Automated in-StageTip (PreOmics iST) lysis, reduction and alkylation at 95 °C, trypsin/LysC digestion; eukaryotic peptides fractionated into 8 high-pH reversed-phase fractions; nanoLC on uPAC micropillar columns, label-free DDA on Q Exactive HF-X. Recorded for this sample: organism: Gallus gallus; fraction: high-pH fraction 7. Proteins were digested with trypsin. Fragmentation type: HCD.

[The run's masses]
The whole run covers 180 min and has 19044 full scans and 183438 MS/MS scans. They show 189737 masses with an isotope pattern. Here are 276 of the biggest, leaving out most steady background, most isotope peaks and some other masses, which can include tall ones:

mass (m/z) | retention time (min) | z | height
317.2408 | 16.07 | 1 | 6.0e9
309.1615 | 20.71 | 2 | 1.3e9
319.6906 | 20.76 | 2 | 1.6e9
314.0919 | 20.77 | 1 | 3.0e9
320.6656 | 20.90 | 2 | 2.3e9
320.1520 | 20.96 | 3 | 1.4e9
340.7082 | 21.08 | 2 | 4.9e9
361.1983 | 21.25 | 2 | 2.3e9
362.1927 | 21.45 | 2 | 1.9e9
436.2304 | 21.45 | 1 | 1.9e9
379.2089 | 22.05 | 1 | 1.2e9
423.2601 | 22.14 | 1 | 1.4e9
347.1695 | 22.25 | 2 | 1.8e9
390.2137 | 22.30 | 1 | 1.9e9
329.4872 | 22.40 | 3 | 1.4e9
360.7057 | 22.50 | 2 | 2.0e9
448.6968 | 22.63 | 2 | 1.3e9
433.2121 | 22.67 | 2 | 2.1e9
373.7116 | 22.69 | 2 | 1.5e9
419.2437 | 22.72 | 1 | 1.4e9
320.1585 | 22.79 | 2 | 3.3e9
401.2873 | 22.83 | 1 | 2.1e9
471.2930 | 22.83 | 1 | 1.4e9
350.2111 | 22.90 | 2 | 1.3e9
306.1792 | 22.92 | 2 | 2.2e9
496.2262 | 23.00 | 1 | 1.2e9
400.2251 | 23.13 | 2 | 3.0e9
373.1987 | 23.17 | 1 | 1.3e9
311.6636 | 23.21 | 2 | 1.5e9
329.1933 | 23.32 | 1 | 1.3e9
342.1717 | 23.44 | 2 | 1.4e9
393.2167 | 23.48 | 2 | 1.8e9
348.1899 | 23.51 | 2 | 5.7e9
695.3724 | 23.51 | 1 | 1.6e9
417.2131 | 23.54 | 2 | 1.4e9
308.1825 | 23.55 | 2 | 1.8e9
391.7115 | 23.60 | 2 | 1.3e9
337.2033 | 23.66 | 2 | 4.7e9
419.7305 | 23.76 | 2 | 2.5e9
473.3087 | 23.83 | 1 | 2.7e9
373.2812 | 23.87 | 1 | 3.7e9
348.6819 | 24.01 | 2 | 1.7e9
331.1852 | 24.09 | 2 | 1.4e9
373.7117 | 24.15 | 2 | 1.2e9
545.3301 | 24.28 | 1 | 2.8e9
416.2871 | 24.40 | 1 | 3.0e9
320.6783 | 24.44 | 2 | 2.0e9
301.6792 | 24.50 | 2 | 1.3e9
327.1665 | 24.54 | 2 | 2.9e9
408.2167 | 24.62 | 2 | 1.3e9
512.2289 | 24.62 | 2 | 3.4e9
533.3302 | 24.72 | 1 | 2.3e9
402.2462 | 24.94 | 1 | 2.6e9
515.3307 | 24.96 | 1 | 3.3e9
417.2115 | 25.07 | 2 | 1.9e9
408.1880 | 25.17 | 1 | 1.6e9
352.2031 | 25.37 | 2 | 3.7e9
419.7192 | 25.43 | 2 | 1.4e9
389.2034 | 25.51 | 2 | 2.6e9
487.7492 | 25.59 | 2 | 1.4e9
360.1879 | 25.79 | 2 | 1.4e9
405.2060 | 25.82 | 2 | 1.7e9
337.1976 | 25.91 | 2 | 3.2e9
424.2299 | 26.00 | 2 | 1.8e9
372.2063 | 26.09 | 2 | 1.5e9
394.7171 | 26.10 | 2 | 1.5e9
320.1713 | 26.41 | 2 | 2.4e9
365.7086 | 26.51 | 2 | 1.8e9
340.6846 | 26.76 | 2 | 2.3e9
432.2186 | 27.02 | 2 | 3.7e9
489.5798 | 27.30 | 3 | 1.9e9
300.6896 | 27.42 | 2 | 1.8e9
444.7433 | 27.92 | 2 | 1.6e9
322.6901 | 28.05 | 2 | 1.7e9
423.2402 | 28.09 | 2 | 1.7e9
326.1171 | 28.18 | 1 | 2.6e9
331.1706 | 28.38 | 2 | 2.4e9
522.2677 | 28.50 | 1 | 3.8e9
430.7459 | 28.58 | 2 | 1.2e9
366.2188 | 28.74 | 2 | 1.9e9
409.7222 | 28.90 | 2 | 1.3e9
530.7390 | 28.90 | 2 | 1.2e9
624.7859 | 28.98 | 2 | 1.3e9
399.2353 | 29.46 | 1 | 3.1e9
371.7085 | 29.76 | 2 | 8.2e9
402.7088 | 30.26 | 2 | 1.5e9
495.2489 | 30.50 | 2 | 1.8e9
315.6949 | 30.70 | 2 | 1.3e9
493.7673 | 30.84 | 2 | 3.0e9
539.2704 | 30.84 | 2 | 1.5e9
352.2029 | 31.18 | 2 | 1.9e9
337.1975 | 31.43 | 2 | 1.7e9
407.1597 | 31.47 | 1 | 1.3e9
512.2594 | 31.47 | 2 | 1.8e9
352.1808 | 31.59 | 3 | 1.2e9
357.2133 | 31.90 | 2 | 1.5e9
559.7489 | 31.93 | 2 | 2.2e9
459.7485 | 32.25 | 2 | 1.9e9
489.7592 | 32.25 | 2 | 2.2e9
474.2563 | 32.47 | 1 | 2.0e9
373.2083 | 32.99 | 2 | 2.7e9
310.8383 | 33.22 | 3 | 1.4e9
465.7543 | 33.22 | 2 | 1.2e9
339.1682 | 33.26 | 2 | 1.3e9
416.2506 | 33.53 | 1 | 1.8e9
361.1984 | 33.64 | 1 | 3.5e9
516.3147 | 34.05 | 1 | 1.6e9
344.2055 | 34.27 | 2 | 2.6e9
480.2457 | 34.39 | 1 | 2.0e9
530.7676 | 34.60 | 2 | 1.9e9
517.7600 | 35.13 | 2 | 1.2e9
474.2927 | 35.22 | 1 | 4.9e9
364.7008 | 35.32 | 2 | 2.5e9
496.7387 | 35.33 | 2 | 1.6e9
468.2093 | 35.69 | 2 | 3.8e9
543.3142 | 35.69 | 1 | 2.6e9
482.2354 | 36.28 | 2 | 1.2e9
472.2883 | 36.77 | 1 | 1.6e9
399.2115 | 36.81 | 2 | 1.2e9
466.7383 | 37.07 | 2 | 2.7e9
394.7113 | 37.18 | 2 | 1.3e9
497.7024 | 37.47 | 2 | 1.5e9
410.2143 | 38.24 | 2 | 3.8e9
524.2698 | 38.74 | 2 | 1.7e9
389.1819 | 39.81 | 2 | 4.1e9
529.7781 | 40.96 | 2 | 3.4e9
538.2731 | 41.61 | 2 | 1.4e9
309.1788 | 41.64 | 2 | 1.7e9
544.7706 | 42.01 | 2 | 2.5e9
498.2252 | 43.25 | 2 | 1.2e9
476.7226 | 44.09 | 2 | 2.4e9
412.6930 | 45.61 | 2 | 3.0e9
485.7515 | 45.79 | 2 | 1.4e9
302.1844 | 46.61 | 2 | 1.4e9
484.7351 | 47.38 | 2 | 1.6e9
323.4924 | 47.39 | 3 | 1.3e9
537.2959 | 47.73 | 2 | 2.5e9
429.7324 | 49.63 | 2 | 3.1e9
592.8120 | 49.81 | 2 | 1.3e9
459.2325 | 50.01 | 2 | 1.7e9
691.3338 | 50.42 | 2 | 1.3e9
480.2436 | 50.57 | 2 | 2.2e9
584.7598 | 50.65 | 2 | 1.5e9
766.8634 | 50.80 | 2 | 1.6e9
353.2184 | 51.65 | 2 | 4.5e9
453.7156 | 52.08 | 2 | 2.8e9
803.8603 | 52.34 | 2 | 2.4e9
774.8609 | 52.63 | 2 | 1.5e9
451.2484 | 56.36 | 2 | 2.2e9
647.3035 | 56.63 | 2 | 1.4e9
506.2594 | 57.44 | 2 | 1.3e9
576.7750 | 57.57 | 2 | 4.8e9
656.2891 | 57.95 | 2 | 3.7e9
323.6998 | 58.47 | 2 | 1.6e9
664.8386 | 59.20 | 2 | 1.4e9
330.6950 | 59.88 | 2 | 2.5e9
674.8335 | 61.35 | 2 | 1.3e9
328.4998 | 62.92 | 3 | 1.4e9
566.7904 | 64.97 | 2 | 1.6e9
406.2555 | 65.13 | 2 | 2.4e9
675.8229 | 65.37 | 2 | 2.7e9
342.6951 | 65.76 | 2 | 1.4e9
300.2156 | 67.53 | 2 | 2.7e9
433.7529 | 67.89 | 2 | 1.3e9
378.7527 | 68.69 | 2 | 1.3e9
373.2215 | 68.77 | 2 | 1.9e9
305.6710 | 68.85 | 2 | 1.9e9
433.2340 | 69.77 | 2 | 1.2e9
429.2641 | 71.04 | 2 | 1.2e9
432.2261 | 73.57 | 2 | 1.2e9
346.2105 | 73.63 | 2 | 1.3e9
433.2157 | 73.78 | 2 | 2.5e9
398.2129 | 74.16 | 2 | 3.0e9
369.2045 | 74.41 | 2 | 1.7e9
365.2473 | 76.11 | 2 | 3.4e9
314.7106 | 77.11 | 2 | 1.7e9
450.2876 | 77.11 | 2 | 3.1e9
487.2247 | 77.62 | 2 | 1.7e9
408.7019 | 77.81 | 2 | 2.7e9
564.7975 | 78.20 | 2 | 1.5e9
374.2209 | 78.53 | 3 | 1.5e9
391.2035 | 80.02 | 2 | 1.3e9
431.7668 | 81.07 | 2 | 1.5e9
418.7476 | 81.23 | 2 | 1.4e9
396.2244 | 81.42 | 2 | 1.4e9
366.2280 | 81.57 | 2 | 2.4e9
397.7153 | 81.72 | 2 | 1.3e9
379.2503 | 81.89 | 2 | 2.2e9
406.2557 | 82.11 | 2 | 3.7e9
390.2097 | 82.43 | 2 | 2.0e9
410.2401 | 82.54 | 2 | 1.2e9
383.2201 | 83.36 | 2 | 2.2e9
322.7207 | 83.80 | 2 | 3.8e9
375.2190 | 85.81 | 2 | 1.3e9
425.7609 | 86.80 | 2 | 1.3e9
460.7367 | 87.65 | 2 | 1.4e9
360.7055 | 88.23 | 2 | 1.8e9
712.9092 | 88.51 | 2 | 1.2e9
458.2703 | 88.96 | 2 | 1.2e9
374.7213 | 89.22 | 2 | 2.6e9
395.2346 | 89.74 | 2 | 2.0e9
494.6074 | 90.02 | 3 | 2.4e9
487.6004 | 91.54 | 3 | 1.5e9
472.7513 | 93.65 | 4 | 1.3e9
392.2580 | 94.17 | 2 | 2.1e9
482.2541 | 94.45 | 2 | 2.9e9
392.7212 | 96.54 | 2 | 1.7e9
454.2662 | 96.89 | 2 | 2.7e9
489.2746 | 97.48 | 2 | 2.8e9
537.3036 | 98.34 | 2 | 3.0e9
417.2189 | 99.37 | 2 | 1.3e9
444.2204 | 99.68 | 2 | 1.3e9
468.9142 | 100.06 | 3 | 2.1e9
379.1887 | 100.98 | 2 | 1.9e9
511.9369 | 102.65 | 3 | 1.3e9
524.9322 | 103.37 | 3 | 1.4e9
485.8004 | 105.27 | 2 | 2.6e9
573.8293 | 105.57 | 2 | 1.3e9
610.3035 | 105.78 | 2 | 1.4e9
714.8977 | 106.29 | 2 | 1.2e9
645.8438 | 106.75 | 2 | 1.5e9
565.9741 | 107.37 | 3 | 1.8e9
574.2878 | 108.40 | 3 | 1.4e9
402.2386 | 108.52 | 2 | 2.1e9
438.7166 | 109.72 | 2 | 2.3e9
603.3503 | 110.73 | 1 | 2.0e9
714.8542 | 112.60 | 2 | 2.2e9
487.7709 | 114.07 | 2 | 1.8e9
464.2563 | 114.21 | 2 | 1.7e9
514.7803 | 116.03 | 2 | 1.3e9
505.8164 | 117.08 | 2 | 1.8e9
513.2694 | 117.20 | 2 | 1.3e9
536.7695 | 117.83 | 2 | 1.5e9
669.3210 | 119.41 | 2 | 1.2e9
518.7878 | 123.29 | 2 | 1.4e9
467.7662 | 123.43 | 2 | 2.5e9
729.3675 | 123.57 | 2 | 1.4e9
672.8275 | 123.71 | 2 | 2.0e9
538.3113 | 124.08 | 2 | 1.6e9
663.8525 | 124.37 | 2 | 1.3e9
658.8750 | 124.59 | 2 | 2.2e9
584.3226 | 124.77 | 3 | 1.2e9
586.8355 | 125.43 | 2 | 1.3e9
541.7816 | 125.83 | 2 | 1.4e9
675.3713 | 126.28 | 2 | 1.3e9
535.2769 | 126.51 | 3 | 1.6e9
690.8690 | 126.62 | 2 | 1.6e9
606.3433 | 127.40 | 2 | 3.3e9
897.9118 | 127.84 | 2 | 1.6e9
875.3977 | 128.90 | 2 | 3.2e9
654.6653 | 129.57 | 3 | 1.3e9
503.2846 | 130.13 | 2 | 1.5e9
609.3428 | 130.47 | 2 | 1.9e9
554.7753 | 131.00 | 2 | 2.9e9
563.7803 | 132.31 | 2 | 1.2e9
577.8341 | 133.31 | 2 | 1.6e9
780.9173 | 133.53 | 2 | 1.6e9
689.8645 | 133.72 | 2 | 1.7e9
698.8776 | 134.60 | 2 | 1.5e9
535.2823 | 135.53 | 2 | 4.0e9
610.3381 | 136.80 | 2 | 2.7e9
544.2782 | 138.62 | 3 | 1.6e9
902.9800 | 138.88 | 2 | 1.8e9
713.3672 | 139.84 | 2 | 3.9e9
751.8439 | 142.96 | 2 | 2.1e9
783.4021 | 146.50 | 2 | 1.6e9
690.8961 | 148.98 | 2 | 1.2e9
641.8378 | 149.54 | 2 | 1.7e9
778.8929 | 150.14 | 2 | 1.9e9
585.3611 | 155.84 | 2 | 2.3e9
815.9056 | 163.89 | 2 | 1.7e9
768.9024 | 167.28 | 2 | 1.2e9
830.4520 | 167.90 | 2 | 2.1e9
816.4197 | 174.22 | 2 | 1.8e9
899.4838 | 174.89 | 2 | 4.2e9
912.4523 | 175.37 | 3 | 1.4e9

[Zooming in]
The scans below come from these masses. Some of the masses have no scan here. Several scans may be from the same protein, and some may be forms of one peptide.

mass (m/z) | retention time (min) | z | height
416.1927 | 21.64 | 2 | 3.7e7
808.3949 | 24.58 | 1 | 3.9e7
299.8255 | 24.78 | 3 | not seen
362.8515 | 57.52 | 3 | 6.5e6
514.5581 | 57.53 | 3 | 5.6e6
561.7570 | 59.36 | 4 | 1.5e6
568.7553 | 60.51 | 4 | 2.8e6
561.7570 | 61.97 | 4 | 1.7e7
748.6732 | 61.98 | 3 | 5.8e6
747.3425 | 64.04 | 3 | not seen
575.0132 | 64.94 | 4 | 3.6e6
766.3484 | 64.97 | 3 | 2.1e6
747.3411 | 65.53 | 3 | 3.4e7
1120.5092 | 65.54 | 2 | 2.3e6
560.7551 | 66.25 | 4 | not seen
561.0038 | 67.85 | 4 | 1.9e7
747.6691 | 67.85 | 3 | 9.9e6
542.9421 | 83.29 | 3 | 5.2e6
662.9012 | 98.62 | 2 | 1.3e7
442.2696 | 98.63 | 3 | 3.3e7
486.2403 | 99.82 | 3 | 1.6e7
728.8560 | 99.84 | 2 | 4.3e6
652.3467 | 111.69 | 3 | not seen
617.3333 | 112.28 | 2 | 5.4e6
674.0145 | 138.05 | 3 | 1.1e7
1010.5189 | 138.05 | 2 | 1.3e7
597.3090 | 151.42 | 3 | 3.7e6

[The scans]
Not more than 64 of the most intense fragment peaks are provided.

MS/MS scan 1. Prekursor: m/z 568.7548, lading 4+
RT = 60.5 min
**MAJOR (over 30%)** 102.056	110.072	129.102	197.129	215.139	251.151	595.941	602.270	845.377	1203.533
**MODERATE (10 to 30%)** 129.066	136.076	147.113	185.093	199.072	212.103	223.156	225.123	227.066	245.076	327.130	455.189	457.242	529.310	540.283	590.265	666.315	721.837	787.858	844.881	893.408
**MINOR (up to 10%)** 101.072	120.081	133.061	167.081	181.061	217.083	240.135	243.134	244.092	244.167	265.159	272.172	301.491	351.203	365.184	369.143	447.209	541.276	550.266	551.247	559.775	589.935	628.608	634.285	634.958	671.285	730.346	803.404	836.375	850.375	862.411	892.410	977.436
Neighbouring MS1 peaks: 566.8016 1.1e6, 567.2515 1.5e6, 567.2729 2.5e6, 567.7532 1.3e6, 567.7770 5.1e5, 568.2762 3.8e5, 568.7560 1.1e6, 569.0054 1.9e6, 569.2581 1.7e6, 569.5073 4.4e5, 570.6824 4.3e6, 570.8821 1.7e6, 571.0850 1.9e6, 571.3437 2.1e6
Proposed sequence: EIEDPNDQKPEDW[Dioxidation]DERPK, probability 90%
Fragment assignments: 147.11 is y1 | 244.17 is y2 | 529.31 is y4 | 265.16 is y4²⁺ | 862.41 is y6 | 977.44 is y7 | 1203.53 is y9 | 602.27 is y9²⁺ | 666.32 is y10²⁺ | 730.35 is y11²⁺ | 787.86 is y12²⁺ | 844.88 is y13²⁺ | 893.41 is y14²⁺ | 595.94 is y14³⁺ | 634.29 is y15³⁺ | 243.13 is b2 | 129.10 is y1-H2O | 845.38 is y6-NH3 | 721.84 is y11-NH3²⁺ | 836.38 is y13-NH3²⁺ | 225.12 is b2-H2O | 102.06 is a1 | 215.14 is a2 | 212.10 is int(PN) | 217.08 is int(ED-CO) | 227.07 is int(ED-H2O) | 244.09 is int(DQ) | 245.08 is int(ED) | 327.13 is int(DPN) | 455.19 is int(PNDQ) | 101.07 is imm(Q)

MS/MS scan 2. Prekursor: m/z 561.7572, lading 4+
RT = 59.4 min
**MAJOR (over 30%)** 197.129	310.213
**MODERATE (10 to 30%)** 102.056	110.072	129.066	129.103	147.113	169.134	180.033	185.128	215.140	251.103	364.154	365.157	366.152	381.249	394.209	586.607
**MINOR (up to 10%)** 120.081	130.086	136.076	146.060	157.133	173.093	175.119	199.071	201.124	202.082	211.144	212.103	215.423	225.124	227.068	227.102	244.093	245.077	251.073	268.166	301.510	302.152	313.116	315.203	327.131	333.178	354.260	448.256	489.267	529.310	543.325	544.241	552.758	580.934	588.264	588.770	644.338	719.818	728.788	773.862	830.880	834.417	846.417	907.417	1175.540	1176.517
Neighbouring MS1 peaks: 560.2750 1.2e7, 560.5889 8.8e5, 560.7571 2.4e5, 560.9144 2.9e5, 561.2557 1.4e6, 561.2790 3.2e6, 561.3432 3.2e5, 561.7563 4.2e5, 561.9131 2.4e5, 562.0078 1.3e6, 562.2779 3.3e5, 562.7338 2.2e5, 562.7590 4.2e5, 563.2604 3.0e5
Proposed sequence: EIEDPNDQKPEDW[Trp->Kynurenin]DERPK, probability 40%
Fragment assignments: 147.11 is y1 | 529.31 is y4 | 644.34 is y5 | 834.42 is y6 | 1175.54 is y9 | 588.26 is y9²⁺ | 773.86 is y12²⁺ | 830.88 is y13²⁺ | 586.61 is y14³⁺ | 129.10 is y1-H2O | 130.09 is y1-NH3 | 225.12 is b2-H2O | 102.06 is a1 | 215.14 is a2 | 327.13 is int(DPN) | 588.77 is y9²⁺ isotope

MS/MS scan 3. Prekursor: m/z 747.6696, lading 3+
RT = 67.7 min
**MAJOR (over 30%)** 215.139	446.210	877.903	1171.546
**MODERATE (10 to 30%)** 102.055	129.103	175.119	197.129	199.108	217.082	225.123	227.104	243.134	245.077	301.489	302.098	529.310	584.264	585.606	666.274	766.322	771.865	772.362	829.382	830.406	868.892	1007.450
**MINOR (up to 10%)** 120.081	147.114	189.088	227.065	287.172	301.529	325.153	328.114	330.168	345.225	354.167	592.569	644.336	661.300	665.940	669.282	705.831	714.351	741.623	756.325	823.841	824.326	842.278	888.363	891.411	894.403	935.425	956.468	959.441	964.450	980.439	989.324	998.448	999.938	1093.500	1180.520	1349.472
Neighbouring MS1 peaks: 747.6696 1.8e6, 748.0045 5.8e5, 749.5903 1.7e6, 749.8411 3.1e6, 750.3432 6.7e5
Compared with scan 1, the neutral mass is about 31.00 Da lighter. Recurring here: that scan's b2, y1 and y4. Shifted by that mass, divided by the ion's charge: that scan's y13²⁺ to 829.38, y14²⁺ to 877.90.
Proposed sequence: EIEDPN[Deamidated]DQKPEDWDERPK, probability 95%
Fragment assignments: 147.11 is y1 | 529.31 is y4 | 644.34 is y5 | 830.41 is y6 | 1171.55 is y9 | 714.35 is y11²⁺ | 771.87 is y12²⁺ | 829.38 is y13²⁺ | 877.90 is y14²⁺ | 935.43 is y15²⁺ | 999.94 is y16²⁺ | 243.13 is b2 | 584.26 is b5 | 129.10 is y1-H2O | 705.83 is y11-NH3²⁺ | 868.89 is y14-H2O²⁺ | 225.12 is b2-H2O | 354.17 is b3-H2O | 102.06 is a1 | 215.14 is a2 | 199.11 is int(PE-CO) | 217.08 is int(ED-CO) | 227.07 is int(ED-H2O) | 227.10 is int(PE) | 245.08 is int(ED) | 328.11 is int(DPN[Deamidated]) | 772.36 is y12²⁺ isotope

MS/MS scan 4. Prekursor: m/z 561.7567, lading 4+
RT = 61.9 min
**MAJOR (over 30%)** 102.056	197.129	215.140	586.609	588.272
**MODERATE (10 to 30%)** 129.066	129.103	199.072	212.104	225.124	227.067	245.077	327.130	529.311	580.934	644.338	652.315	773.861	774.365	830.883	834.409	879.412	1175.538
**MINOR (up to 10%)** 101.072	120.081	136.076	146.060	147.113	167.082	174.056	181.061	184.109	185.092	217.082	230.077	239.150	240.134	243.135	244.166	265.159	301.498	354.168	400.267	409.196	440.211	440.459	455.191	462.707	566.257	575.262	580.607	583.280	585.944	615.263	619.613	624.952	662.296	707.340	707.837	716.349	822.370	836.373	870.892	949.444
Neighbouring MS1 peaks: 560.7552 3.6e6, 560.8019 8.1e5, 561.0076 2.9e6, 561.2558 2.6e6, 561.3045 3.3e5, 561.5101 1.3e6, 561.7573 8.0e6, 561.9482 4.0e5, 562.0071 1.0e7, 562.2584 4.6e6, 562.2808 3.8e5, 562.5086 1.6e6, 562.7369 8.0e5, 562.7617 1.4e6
Compared with scan 3, the neutral mass is about 3.01 Da heavier. Shared peaks include scan 3's b2, y1, y4 and y5. Shifted by that mass, divided by the ion's charge: that scan's y13²⁺ to 830.88, y14²⁺ to 879.41.
Proposed sequence: EIEDPNDQKPEDW[Trp->Kynurenin]DERPK, probability 90%
Fragment assignments: 147.11 is y1 | 244.17 is y2 | 400.27 is y3 | 529.31 is y4 | 265.16 is y4²⁺ | 644.34 is y5 | 834.41 is y6 | 949.44 is y7 | 1175.54 is y9 | 588.27 is y9²⁺ | 652.32 is y10²⁺ | 716.35 is y11²⁺ | 773.86 is y12²⁺ | 830.88 is y13²⁺ | 879.41 is y14²⁺ | 586.61 is y14³⁺ | 624.95 is y15³⁺ | 243.14 is b2 | 129.10 is y1-H2O | 409.20 is y6-NH3²⁺ | 707.34 is y11-H2O²⁺ | 707.84 is y11-NH3²⁺ | 822.37 is y13-NH3²⁺ | 870.89 is y14-NH3²⁺ | 225.12 is b2-H2O | 354.17 is b3-H2O | 575.26 is b10-NH3²⁺ | 102.06 is a1 | 215.14 is a2 | 184.11 is int(PN-CO) | 212.10 is int(PN) | 217.08 is int(ED-CO) | 227.07 is int(ED-H2O) | 230.08 is int(ND) | 245.08 is int(ED) | 327.13 is int(DPN) | 455.19 is int(PNDQ) | 101.07 is imm(Q) | 774.37 is y12²⁺ isotope

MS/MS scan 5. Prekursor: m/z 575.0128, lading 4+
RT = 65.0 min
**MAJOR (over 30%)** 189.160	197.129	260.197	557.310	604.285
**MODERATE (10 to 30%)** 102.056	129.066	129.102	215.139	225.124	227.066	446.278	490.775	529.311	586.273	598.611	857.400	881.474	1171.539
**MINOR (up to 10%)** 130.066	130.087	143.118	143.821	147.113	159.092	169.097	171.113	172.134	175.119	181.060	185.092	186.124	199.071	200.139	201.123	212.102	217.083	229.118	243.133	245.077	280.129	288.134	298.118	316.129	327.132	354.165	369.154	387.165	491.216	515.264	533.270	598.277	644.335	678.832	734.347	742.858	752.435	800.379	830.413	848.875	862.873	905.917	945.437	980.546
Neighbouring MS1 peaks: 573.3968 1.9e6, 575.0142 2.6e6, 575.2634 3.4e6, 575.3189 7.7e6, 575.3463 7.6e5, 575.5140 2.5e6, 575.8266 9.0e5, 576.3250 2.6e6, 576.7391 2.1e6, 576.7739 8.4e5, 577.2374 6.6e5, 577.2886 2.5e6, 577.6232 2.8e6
Relative to scan 1, the neutral mass is about 25.03 Da heavier. Recurring here: scan 1's b2, y1 and y4. Moved by the same mass, divided by the ion's charge: that scan's y10²⁺ to 678.83, y11²⁺ to 742.86, y12²⁺ to 800.38, y13²⁺ to 857.40, y14²⁺ to 905.92.
Proposed sequence: EIEDPNDQK[Carbamidomethyl]PEDWDERPK, probability 90%
Fragment assignments: 147.11 is y1 | 529.31 is y4 | 644.34 is y5 | 830.41 is y6 | 945.44 is y7 | 1171.54 is y9 | 586.27 is y9²⁺ | 678.83 is y10²⁺ | 742.86 is y11²⁺ | 800.38 is y12²⁺ | 857.40 is y13²⁺ | 905.92 is y14²⁺ | 604.29 is y14³⁺ | 243.13 is b2 | 129.10 is y1-H2O | 130.09 is y1-NH3 | 734.35 is y11-NH3²⁺ | 848.88 is y13-NH3²⁺ | 225.12 is b2-H2O | 354.17 is b3-H2O | 102.06 is a1 | 215.14 is a2 | 327.13 is int(DPN) | 159.09 is imm(W)

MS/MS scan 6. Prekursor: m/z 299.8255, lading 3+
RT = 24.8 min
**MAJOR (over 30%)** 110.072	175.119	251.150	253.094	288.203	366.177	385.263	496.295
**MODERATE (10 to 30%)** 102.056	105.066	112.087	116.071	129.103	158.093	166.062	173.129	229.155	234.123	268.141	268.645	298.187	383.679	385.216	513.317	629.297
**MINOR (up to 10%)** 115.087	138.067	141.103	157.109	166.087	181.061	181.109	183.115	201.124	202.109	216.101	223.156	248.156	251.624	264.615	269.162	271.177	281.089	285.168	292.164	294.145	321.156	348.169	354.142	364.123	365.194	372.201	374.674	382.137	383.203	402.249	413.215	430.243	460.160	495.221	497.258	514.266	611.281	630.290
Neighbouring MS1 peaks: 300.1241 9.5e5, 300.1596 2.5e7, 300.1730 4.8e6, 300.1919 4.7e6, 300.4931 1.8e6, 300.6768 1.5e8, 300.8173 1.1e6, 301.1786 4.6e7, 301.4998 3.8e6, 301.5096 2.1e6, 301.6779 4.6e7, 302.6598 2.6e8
Proposed sequence: IHDENLR picked at isotope +1, probability 95%
Fragment assignments: 175.12 is y1 | 288.20 is y2 | 402.25 is y3 | 251.15 is b2 | 366.18 is b3 | 495.22 is b4 | 157.11 is y1-H2O | 158.09 is y1-NH3 | 271.18 is y2-NH3 | 385.22 is y3-NH3 | 514.27 is y4-NH3 | 383.68 is y6-NH3²⁺ | 348.17 is b3-H2O | 223.16 is a2 | 253.09 is int(HD) | 364.12 is int(HDE-H2O) | 382.14 is int(HDE) | 102.06 is imm(E) | 110.07 is imm(H) | 112.09 is imm(R-NH3)

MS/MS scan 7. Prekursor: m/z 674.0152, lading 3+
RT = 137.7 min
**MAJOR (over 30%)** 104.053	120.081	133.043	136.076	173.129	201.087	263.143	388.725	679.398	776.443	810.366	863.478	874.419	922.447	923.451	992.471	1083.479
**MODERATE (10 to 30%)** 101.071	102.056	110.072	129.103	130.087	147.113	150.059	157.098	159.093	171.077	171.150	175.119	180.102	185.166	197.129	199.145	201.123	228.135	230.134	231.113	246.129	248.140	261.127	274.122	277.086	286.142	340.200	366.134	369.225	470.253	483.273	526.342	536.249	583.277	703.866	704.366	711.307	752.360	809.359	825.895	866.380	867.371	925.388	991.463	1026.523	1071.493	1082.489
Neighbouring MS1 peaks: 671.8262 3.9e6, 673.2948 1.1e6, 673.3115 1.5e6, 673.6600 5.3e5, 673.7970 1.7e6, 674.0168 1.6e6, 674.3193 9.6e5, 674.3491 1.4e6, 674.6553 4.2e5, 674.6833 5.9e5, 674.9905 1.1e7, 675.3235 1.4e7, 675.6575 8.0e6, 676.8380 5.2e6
Proposed sequence: VVNSGNLLNDMSPPVNPPR, probability 90%
Fragment assignments: 175.12 is y1 | 369.23 is y3 | 483.27 is y4 | 679.40 is y6 | 340.20 is y6²⁺ | 776.44 is y7 | 388.73 is y7²⁺ | 863.48 is y8 | 199.15 is b2 | 1026.52 is b10 | 171.15 is a2 | 104.05 is imm(M)

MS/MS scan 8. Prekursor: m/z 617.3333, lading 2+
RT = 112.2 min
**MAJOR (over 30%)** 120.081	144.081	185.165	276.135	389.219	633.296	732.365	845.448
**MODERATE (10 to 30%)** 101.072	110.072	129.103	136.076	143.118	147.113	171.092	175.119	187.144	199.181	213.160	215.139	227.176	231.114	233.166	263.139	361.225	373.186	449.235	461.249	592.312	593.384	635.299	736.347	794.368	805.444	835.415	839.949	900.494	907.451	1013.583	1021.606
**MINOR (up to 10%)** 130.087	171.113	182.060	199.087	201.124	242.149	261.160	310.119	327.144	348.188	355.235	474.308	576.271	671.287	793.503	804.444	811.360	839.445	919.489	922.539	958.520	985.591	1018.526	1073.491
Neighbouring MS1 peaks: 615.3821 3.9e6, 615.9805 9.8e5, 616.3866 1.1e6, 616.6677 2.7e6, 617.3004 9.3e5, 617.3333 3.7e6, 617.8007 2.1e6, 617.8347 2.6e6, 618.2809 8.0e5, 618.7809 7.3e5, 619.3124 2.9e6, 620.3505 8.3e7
Proposed sequence: GAFLIVGDAQSR, probability 99%
Fragment assignments: 175.12 is y1 | 461.25 is y4 | 576.27 is y5 | 633.30 is y6 | 732.37 is y7 | 845.45 is y8 | 276.14 is b3 | 389.22 is b4 | 373.19 is y3-NH3 | 101.07 is a2 | 361.23 is a4 | 120.08 is imm(F)

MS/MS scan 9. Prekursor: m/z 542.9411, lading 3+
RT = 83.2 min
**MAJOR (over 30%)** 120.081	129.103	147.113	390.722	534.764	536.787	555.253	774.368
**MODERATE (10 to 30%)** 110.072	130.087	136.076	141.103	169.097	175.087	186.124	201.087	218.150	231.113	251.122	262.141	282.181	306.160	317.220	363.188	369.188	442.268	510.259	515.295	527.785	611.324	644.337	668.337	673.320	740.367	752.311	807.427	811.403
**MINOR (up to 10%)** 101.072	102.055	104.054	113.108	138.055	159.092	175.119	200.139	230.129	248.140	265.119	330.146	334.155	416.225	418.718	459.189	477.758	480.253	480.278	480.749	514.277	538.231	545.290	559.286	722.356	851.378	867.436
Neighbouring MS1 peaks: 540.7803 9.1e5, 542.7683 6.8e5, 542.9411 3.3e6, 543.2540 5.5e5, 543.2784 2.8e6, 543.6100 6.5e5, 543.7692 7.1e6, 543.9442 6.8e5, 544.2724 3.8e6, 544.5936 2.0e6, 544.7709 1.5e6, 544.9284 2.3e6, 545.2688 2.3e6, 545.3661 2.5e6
Proposed sequence: RPDADLK[Carbamidomethyl]TYFTDK, probability 90%
Fragment assignments: 147.11 is y1 | 262.14 is y2 | 363.19 is y3 | 510.26 is y4 | 673.32 is y5 | 774.37 is y6 | 536.79 is y8²⁺ | 369.19 is b3 | 555.25 is b5 | 668.34 is b6 | 477.76 is b8²⁺ | 559.29 is b9²⁺ | 129.10 is y1-H2O | 130.09 is y1-NH3 | 527.79 is y8-H2O²⁺ | 538.23 is b5-NH3 | 418.72 is b7-NH3²⁺ | 265.12 is int(TY) | 120.08 is imm(F) | 136.08 is imm(Y)

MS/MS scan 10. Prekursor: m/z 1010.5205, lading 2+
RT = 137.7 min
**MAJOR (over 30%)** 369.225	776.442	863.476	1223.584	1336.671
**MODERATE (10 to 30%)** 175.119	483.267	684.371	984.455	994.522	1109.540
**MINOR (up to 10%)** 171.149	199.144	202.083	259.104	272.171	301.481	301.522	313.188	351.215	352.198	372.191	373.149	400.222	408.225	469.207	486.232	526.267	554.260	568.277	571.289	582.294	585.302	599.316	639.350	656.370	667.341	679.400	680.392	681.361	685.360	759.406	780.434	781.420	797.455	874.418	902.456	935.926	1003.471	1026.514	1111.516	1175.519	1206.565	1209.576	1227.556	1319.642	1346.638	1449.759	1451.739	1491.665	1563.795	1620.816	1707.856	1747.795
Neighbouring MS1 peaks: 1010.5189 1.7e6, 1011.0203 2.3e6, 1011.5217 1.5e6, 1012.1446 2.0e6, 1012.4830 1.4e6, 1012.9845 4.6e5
The same neutral mass as scan 7, at another charge and at about the same time. The peaks in common include scan 7's b2, b10, y1, y3, y4, y6, y7 and y8.
Proposed sequence: VVNSGNLLNDMSPPVNPPR, probability 99%
Fragment assignments: 175.12 is y1 | 272.17 is y2 | 369.23 is y3 | 483.27 is y4 | 679.40 is y6 | 776.44 is y7 | 863.48 is y8 | 994.52 is y9 | 1109.54 is y10 | 1223.58 is y11 | 1336.67 is y12 | 1449.76 is y13 | 1563.80 is y14 | 1620.82 is y15 | 1707.86 is y16 | 199.14 is b2 | 313.19 is b3 | 400.22 is b4 | 571.29 is b6 | 684.37 is b7 | 797.46 is b8 | 1026.51 is b10 | 351.22 is y3-H2O | 352.20 is y3-NH3 | 759.41 is y7-NH3 | 1206.57 is y11-NH3 | 1319.64 is y12-NH3 | 902.46 is y17-H2O²⁺ | 554.26 is b6-NH3 | 667.34 is b7-NH3 | 780.43 is b8-NH3 | 1227.56 is b12-NH3 | 171.15 is a2 | 656.37 is a7 | 202.08 is int(NS) | 259.10 is int(NSG) | 372.19 is int(SGNL) | 373.15 is int(NSGN) | 408.23 is int(PPVN)

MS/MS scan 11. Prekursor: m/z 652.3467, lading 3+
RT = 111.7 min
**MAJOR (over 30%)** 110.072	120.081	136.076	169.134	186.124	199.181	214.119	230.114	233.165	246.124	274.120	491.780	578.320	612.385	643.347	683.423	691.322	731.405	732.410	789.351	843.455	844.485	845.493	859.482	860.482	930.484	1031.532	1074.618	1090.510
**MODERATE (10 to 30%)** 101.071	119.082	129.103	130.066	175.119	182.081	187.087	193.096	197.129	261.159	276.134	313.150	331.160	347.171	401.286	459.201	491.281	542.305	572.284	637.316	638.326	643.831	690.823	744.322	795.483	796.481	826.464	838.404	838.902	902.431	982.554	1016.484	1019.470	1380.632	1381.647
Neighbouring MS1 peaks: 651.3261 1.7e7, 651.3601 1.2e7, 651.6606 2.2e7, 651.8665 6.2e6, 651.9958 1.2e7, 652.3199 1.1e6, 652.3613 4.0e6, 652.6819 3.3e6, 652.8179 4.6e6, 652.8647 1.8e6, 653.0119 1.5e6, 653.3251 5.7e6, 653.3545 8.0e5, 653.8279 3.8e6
Proposed sequence: LLSK[Carbamidomethyl]TPELNLDQFHDK, probability 25% or [Carbamidomethyl]-LLSKTPELNLDQFHDK, probability 5%
Fragment assignments for the first candidate: 789.35 is y6 | 902.43 is y7 | 1016.48 is y8 | 826.46 is b7 | 129.10 is y1-H2O | 199.18 is a2 | 101.07 is imm(Q) | 110.07 is imm(H) | 120.08 is imm(F)

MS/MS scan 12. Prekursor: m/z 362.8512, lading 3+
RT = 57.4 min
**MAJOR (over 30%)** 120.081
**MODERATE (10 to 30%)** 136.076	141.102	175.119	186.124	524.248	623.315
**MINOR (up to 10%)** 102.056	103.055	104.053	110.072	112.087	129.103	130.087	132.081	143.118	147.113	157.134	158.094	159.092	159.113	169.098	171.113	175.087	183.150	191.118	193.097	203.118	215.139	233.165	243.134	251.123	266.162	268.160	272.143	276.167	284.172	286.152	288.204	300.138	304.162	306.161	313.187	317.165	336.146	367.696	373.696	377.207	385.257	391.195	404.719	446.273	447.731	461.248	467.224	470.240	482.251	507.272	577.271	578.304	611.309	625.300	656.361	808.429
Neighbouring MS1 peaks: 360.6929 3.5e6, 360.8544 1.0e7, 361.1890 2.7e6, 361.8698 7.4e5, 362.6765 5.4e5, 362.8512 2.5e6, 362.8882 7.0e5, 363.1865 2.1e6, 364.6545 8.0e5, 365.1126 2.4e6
Proposed sequence: FMK[Carbamidomethyl]VGYER, probability 90%
Fragment assignments: 175.12 is y1 | 304.16 is y2 | 467.22 is y3 | 524.25 is y4 | 623.32 is y5 | 808.43 is y6 | 404.72 is y6²⁺ | 470.24 is y7²⁺ | 158.09 is y1-NH3 | 286.15 is y2-H2O | 251.12 is a2 | 317.17 is int(MK[Carbamidomethyl]) | 102.06 is imm(E) | 104.05 is imm(M) | 112.09 is imm(R-NH3) | 120.08 is imm(F) | 136.08 is imm(Y)

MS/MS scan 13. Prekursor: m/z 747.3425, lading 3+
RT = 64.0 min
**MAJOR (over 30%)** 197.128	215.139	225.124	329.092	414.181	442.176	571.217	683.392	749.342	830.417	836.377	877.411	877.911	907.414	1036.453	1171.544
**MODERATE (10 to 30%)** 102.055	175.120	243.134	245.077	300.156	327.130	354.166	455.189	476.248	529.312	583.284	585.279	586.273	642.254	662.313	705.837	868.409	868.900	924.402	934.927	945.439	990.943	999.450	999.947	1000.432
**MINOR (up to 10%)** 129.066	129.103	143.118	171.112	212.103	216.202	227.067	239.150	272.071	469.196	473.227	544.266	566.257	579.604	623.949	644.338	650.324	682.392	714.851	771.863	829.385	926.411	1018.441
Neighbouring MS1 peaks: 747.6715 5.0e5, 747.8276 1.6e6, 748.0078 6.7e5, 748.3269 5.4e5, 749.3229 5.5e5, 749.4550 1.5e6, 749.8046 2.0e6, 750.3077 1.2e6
Compared with scan 5, this peptide measures about 57.02 Da lighter. The peaks in common include that scan's b2, y4, y5, y6, y7, y9 and y9²⁺. Moved by the same mass, divided by the ion's charge: that scan's y10²⁺ to 650.32, y12²⁺ to 771.86, y14²⁺ to 877.41.
Proposed sequence: EIEDPNDQKPEDWDERPK, probability 99%
Fragment assignments: 529.31 is y4 | 644.34 is y5 | 830.42 is y6 | 945.44 is y7 | 473.23 is y7²⁺ | 1171.54 is y9 | 586.27 is y9²⁺ | 650.32 is y10²⁺ | 771.86 is y12²⁺ | 877.41 is y14²⁺ | 934.93 is y15²⁺ | 999.45 is y16²⁺ | 243.13 is b2 | 129.10 is y1-H2O | 705.84 is y11-NH3²⁺ | 868.41 is y14-H2O²⁺ | 868.90 is y14-NH3²⁺ | 926.41 is y15-NH3²⁺ | 990.94 is y16-NH3²⁺ | 225.12 is b2-H2O | 354.17 is b3-H2O | 469.20 is b4-H2O | 102.06 is a1 | 215.14 is a2 | 327.13 is int(DPN) | 455.19 is int(PNDQ) | 583.28 is int(PNDQK) | 877.91 is y14²⁺ isotope | 999.95 is y16²⁺ isotope

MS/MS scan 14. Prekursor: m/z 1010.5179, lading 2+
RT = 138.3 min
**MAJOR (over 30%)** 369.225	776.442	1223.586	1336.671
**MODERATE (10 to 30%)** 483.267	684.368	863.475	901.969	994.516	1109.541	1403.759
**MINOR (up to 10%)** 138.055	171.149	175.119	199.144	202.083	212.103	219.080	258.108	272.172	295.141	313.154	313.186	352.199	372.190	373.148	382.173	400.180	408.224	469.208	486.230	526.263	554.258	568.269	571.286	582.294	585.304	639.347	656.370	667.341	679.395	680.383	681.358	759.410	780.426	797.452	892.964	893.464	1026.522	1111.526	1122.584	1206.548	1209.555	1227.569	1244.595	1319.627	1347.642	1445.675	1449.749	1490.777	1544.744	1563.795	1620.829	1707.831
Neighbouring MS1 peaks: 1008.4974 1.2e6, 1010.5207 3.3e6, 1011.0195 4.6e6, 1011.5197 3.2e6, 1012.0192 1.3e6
Same neutral mass as scan 7, at another charge. Shared peaks include scan 7's b2, b10, y1, y3, y4, y6, y7 and y8.
Proposed sequence: VVNSGNLLNDMSPPVNPPR, probability 99%
Fragment assignments: 175.12 is y1 | 272.17 is y2 | 369.23 is y3 | 483.27 is y4 | 679.40 is y6 | 776.44 is y7 | 863.48 is y8 | 994.52 is y9 | 1109.54 is y10 | 1223.59 is y11 | 1336.67 is y12 | 1449.75 is y13 | 1563.80 is y14 | 1620.83 is y15 | 199.14 is b2 | 313.19 is b3 | 571.29 is b6 | 684.37 is b7 | 797.45 is b8 | 1026.52 is b10 | 1244.60 is b12 | 352.20 is y3-NH3 | 759.41 is y7-NH3 | 1206.55 is y11-NH3 | 554.26 is b6-NH3 | 667.34 is b7-NH3 | 780.43 is b8-NH3 | 1227.57 is b12-NH3 | 171.15 is a2 | 656.37 is a7 | 202.08 is int(NS) | 212.10 is int(NP) | 219.08 is int(MS) | 372.19 is int(SGNL) | 373.15 is int(NSGN) | 408.22 is int(PPVN)

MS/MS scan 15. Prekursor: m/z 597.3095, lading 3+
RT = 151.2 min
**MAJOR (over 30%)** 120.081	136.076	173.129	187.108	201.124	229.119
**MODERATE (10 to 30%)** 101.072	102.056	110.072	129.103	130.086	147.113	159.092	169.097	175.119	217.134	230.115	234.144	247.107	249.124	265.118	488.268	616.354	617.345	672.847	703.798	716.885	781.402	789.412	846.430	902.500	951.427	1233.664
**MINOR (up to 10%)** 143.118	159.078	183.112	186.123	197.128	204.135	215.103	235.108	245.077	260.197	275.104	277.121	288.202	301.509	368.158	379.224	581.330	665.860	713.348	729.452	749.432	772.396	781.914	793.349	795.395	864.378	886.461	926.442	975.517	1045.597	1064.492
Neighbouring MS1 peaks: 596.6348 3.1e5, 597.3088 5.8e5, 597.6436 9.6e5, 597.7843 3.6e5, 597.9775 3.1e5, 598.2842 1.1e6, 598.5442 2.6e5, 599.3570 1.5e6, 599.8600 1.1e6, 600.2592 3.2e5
Proposed sequence: VEEAQGMMK[Carbamidomethyl]LVEQLK, probability 70%
Fragment assignments: 147.11 is y1 | 260.20 is y2 | 616.35 is y5 | 729.45 is y6 | 1045.60 is y8 | 1233.66 is y10 | 617.35 is y10²⁺ | 716.89 is y12²⁺ | 781.40 is y13²⁺ | 229.12 is b2 | 129.10 is y1-H2O | 130.09 is y1-NH3 | 672.85 is y11-NH3²⁺ | 772.40 is y13-H2O²⁺ | 201.12 is a2 | 101.07 is imm(Q) | 102.06 is imm(E)

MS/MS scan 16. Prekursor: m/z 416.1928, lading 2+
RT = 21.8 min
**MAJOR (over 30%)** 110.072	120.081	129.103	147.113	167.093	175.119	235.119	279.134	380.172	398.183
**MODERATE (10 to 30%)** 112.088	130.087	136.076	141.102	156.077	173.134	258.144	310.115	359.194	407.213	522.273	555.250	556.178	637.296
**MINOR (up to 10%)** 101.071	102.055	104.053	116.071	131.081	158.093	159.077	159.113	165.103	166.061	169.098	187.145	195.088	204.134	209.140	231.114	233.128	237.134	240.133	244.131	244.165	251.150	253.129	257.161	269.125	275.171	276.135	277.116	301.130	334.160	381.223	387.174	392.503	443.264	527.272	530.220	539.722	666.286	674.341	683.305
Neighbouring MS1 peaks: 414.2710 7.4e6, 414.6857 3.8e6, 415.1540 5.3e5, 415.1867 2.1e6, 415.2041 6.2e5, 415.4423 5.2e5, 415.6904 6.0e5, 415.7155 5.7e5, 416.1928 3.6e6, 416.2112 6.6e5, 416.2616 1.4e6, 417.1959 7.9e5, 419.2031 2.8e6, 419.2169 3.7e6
Proposed sequence: unknown

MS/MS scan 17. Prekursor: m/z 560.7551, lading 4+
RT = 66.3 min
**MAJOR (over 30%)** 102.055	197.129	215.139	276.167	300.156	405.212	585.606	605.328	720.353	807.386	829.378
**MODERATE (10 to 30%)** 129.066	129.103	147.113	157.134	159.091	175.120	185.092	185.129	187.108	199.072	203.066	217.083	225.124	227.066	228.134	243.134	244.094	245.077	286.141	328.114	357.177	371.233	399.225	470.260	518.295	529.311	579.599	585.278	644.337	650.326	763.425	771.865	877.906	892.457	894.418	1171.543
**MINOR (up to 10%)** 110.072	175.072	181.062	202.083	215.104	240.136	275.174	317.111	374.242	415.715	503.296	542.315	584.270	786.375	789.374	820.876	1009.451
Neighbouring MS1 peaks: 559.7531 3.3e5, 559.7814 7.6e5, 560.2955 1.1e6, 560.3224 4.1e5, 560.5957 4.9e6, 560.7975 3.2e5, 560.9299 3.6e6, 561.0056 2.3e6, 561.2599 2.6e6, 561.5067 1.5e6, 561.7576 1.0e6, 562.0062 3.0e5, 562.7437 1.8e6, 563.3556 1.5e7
Same neutral mass as scan 13, in a different charge state, but 2 min later. Shared peaks include that scan's b2, y4, y5, y9, y10²⁺ and y12²⁺.
Proposed sequence: EIEDPNDQKPEDWDERPK, probability 90%
Fragment assignments: 147.11 is y1 | 529.31 is y4 | 644.34 is y5 | 415.72 is y6²⁺ | 1171.54 is y9 | 650.33 is y10²⁺ | 771.87 is y12²⁺ | 585.28 is y14³⁺ | 243.13 is b2 | 129.10 is y1-H2O | 225.12 is b2-H2O | 102.06 is a1 | 215.14 is a2 | 159.09 is imm(W)
Likely also present: LADVASNDSSDSLETR (3+), giving 175.12 is y1 | 185.13 is b2 | 276.17 is y2 | 300.16 is b3 | 399.23 is b4 | 405.21 is y3 | 470.26 is b5 | 518.30 is y4 | 605.33 is y5 | 720.35 is y6 | 807.39 is y7 | 894.42 is y8 | 1009.45 is y9

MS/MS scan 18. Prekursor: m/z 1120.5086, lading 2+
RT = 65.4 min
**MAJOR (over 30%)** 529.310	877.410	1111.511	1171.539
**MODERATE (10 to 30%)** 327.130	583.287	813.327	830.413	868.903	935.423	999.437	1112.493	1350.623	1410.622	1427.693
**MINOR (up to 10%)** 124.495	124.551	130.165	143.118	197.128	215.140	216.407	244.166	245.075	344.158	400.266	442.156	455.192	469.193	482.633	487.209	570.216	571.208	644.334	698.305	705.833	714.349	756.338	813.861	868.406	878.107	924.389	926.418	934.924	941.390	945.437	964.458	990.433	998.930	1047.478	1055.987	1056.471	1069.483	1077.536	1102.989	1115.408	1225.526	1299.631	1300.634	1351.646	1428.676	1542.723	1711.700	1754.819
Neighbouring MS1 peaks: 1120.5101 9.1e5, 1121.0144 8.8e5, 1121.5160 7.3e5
Same neutral mass as scan 13, at another charge. The peaks in common include scan 13's y4, y5, y6, y7, y9, y14²⁺, y15²⁺ and y16²⁺.
Proposed sequence: EIEDPNDQKPEDWDERPK, probability 99%
Fragment assignments: 244.17 is y2 | 400.27 is y3 | 529.31 is y4 | 644.33 is y5 | 830.41 is y6 | 945.44 is y7 | 1171.54 is y9 | 1299.63 is y10 | 1427.69 is y11 | 714.35 is y11²⁺ | 1542.72 is y12 | 877.41 is y14²⁺ | 934.92 is y15²⁺ | 999.44 is y16²⁺ | 1055.99 is y17²⁺ | 487.21 is b4 | 698.31 is b6 | 813.33 is b7 | 941.39 is b8 | 1069.48 is b9 | 1410.62 is b12 | 1711.70 is b14 | 998.93 is b16²⁺ | 1056.47 is y8-H2O | 705.83 is y11-NH3²⁺ | 868.41 is y14-H2O²⁺ | 868.90 is y14-NH3²⁺ | 926.42 is y15-NH3²⁺ | 1047.48 is y17-NH3²⁺ | 469.19 is b4-H2O | 990.43 is b16-NH3²⁺ | 215.14 is a2 | 1111.51 is parent-H2O²⁺ | 245.08 is int(ED) | 327.13 is int(DPN) | 442.16 is int(DPND) | 455.19 is int(PNDQ) | 583.29 is int(PNDQK) | 935.42 is y15²⁺ isotope | 1300.63 is y10 isotope

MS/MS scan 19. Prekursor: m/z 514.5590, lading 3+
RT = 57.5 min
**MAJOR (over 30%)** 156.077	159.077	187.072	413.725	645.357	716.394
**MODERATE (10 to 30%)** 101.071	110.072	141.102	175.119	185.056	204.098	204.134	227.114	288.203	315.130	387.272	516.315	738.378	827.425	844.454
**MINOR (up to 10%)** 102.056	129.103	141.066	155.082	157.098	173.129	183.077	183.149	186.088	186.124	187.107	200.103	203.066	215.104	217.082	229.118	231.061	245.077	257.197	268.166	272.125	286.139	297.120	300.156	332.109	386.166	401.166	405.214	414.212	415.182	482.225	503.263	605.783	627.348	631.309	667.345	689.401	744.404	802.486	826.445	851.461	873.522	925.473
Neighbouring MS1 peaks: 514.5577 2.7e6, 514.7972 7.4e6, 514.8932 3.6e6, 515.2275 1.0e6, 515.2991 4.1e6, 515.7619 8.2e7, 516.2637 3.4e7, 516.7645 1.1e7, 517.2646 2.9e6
Proposed sequence: DDTDDEIAK[Carbamidomethyl]YDGK, probability 40%
Fragment assignments: 204.13 is y2 | 482.23 is y4 | 667.35 is y5 | 738.38 is y6 | 851.46 is y7 | 605.78 is y10²⁺ | 231.06 is b2 | 332.11 is b3 | 129.10 is y1-H2O | 186.12 is y2-H2O | 187.11 is y2-NH3 | 203.07 is a2 | 102.06 is imm(E)

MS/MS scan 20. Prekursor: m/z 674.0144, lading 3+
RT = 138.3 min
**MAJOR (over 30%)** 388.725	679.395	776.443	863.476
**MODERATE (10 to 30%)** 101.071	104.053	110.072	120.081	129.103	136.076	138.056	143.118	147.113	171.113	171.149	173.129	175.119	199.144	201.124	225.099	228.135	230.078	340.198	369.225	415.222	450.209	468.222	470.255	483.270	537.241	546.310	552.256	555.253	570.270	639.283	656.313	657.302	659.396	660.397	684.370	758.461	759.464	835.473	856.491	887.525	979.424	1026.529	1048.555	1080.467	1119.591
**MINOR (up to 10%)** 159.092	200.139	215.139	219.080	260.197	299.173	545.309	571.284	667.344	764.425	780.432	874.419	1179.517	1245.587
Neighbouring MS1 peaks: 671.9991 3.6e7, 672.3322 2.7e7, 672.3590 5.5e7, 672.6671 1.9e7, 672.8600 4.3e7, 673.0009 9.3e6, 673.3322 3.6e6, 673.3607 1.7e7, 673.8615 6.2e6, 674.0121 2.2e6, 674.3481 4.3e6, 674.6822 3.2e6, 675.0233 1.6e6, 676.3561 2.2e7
The same neutral mass as scan 14, at another charge and at about the same time. Shared peaks include that scan's b7, b10, y1, y3, y4, y6, y7 and y8.
Proposed sequence: VVNSGNLLNDMSPPVNPPR, probability 99%
Fragment assignments: 175.12 is y1 | 369.23 is y3 | 483.27 is y4 | 679.40 is y6 | 340.20 is y6²⁺ | 776.44 is y7 | 388.73 is y7²⁺ | 863.48 is y8 | 199.14 is b2 | 571.28 is b6 | 684.37 is b7 | 1026.53 is b10 | 667.34 is b7-NH3 | 780.43 is b8-NH3 | 171.15 is a2 | 200.14 is int(NL-CO) | 219.08 is int(MS) | 228.14 is int(NL) | 230.08 is int(ND) | 104.05 is imm(M)

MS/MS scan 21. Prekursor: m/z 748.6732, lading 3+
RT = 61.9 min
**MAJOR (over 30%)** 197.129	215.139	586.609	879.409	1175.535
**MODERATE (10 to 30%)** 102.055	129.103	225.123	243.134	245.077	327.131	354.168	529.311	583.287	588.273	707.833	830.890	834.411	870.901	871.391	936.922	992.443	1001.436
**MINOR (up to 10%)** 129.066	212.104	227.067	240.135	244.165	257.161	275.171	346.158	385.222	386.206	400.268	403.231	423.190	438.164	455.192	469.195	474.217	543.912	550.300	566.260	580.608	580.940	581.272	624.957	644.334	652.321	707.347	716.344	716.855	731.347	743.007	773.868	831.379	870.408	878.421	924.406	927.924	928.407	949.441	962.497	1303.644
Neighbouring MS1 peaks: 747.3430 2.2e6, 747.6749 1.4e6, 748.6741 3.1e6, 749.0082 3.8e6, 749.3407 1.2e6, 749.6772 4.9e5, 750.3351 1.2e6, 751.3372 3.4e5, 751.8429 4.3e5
Same neutral mass as scan 4, at another charge and at about the same time. Shared peaks include that scan's y7, y9, y9²⁺, y10²⁺, y11²⁺, y12²⁺, y13²⁺ and y14²⁺.
Proposed sequence: EIEDPNDQKPEDW[Trp->Kynurenin]DERPK, probability 90%
Fragment assignments: 244.17 is y2 | 400.27 is y3 | 529.31 is y4 | 644.33 is y5 | 834.41 is y6 | 949.44 is y7 | 1175.54 is y9 | 588.27 is y9²⁺ | 1303.64 is y10 | 652.32 is y10²⁺ | 716.34 is y11²⁺ | 773.87 is y12²⁺ | 830.89 is y13²⁺ | 879.41 is y14²⁺ | 936.92 is y15²⁺ | 1001.44 is y16²⁺ | 243.13 is b2 | 129.10 is y1-H2O | 707.35 is y11-H2O²⁺ | 707.83 is y11-NH3²⁺ | 870.41 is y14-H2O²⁺ | 870.90 is y14-NH3²⁺ | 927.92 is y15-H2O²⁺ | 928.41 is y15-NH3²⁺ | 992.44 is y16-H2O²⁺ | 225.12 is b2-H2O | 354.17 is b3-H2O | 469.20 is b4-H2O | 102.06 is a1 | 215.14 is a2 | 743.01 is parent-NH3³⁺ | 212.10 is int(PN) | 227.07 is int(ED-H2O) | 245.08 is int(ED) | 257.16 is int(QK) | 327.13 is int(DPN) | 455.19 is int(PNDQ) | 583.29 is int(PNDQK)

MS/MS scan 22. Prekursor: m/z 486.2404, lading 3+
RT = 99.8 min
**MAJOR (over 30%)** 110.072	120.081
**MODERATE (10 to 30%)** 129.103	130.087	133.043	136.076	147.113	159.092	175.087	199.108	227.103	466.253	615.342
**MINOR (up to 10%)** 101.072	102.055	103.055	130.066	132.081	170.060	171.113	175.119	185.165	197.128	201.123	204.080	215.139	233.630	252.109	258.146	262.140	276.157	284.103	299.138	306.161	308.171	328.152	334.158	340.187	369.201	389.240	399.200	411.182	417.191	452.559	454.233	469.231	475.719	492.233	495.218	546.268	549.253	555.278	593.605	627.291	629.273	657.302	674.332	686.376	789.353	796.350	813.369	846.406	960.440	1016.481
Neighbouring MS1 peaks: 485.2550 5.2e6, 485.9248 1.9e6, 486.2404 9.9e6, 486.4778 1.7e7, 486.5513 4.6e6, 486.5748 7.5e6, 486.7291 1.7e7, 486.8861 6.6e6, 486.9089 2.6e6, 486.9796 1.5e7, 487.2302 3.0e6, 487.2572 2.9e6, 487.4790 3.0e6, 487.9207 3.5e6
Proposed sequence: TPELNLDQFHDK, probability 99%
Fragment assignments: 147.11 is y1 | 262.14 is y2 | 399.20 is y3 | 546.27 is y4 | 674.33 is y5 | 789.35 is y6 | 1016.48 is y8 | 452.56 is y11³⁺ | 199.11 is b2 | 328.15 is b3 | 555.28 is b5 | 129.10 is y1-H2O | 130.09 is y1-NH3 | 657.30 is y5-NH3 | 171.11 is a2 | 227.10 is int(PE) | 340.19 is int(PEL) | 454.23 is int(PELN) | 101.07 is imm(Q) | 102.06 is imm(E) | 110.07 is imm(H) | 120.08 is imm(F)
Likely also present: FWNHEFVHC[Carbamidomethyl]APEIEK (4+), giving 276.16 is y2 | 334.16 is b2 | 389.24 is y3 | 686.38 is y6 | 846.41 is y7 | 960.44 is b7

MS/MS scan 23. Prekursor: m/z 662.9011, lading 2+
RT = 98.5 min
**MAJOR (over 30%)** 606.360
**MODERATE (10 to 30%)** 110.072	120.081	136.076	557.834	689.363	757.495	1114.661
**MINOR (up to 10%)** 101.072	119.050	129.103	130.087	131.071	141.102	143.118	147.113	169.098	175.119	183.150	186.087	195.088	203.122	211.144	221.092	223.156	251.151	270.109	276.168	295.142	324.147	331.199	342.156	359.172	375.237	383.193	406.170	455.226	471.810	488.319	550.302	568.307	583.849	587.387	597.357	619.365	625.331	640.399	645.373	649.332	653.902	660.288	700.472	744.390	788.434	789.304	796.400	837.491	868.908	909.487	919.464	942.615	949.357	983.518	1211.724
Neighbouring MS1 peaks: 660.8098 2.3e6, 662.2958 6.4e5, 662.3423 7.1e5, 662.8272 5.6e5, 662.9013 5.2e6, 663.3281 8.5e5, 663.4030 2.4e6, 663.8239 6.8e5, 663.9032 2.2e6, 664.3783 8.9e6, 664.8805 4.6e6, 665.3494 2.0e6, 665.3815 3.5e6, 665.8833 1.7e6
Proposed sequence: LPGDK[Carbamidomethyl]GLVLVTR, probability 90%
Fragment assignments: 175.12 is y1 | 276.17 is y2 | 375.24 is y3 | 488.32 is y4 | 587.39 is y5 | 700.47 is y6 | 757.50 is y7 | 942.62 is y8 | 471.81 is y8²⁺ | 1114.66 is y10 | 557.83 is y10²⁺ | 1211.72 is y11 | 606.36 is y11²⁺ | 211.14 is b2 | 383.19 is b4 | 568.31 is b5 | 625.33 is b6 | 837.49 is b8 | 597.36 is y11-H2O²⁺ | 550.30 is b5-H2O | 183.15 is a2 | 653.90 is parent-H2O²⁺ | 270.11 is int(PGD) | 455.23 is int(PGDK[Carbamidomethyl])

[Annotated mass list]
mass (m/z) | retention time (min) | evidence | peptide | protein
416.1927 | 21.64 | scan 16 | unknown | -
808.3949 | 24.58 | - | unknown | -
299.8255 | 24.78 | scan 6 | IHDENLR picked at isotope +1 | LUC7L3
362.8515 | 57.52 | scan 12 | FMK[Carbamidomethyl]VGYER | LUC7L3
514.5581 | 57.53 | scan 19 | DDTDDEIAK[Carbamidomethyl]YDGK (only a guess) | Calnexin (Q5ZMF5), if the peptide is right
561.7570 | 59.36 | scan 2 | EIEDPNDQKPEDW[Trp->Kynurenin]DERPK (only a guess) | Calnexin (Q5ZMF5), if the peptide is right
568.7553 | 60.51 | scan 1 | EIEDPNDQKPEDW[Dioxidation]DERPK | Calnexin (Q5ZMF5)
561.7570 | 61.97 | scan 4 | EIEDPNDQKPEDW[Trp->Kynurenin]DERPK | Calnexin (Q5ZMF5)
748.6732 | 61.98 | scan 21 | EIEDPNDQKPEDW[Trp->Kynurenin]DERPK | Calnexin (Q5ZMF5)
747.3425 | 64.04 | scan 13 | EIEDPNDQKPEDWDERPK | Calnexin (Q5ZMF5)
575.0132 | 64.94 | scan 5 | EIEDPNDQK[Carbamidomethyl]PEDWDERPK | Calnexin (Q5ZMF5)
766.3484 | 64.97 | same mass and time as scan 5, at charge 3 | EIEDPNDQK[Carbamidomethyl]PEDWDERPK | Calnexin (Q5ZMF5)
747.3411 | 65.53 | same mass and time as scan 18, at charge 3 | EIEDPNDQKPEDWDERPK | Calnexin (Q5ZMF5)
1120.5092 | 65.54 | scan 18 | EIEDPNDQKPEDWDERPK | Calnexin (Q5ZMF5)
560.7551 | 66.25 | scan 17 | EIEDPNDQKPEDWDERPK | Calnexin (Q5ZMF5)
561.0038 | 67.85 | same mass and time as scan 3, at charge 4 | EIEDPN[Deamidated]DQKPEDWDERPK | Calnexin (Q5ZMF5)
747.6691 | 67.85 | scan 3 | EIEDPN[Deamidated]DQKPEDWDERPK | Calnexin (Q5ZMF5)
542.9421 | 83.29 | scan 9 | RPDADLK[Carbamidomethyl]TYFTDK | Calnexin (Q5ZMF5)
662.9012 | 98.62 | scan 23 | LPGDK[Carbamidomethyl]GLVLVTR | Calnexin (Q5ZMF5)
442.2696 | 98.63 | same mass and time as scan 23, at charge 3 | LPGDK[Carbamidomethyl]GLVLVTR | Calnexin (Q5ZMF5)
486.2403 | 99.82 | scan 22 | TPELNLDQFHDK | Calnexin (Q5ZMF5)
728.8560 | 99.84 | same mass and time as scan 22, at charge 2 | TPELNLDQFHDK | Calnexin (Q5ZMF5)
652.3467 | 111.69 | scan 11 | LLSK[Carbamidomethyl]TPELNLDQFHDK (only a guess) | Calnexin (Q5ZMF5), if the peptide is right
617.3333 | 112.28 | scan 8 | GAFLIVGDAQSR | LUC7L3
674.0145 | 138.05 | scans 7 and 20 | VVNSGNLLNDMSPPVNPPR | Calnexin (Q5ZMF5)
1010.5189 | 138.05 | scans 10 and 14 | VVNSGNLLNDMSPPVNPPR | Calnexin (Q5ZMF5)
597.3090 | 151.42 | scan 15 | VEEAQGMMK[Carbamidomethyl]LVEQLK (uncertain) | LUC7L3, if the peptide is right

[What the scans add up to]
- Scans 1, 3, 4, 5, 7, 9, 10, 13, 14, 17, 18, 20, 21, 22 and 23: 5 peptides of Calnexin (RCJMB04_2d15, Q5ZMF5). These scans cover residues 115-126, 172-183, 222-234 and 257-293 of its 599 residues. Scans 2, 11 and 19 may belong here too.
- Scans 6, 8 and 12: 3 peptides of Luc7-like protein 3 (LUC7L3, O95232, Homo sapiens). These scans cover residues 61-67, 76-83 and 196-207 of its 432 residues. Scan 15 may belong here too.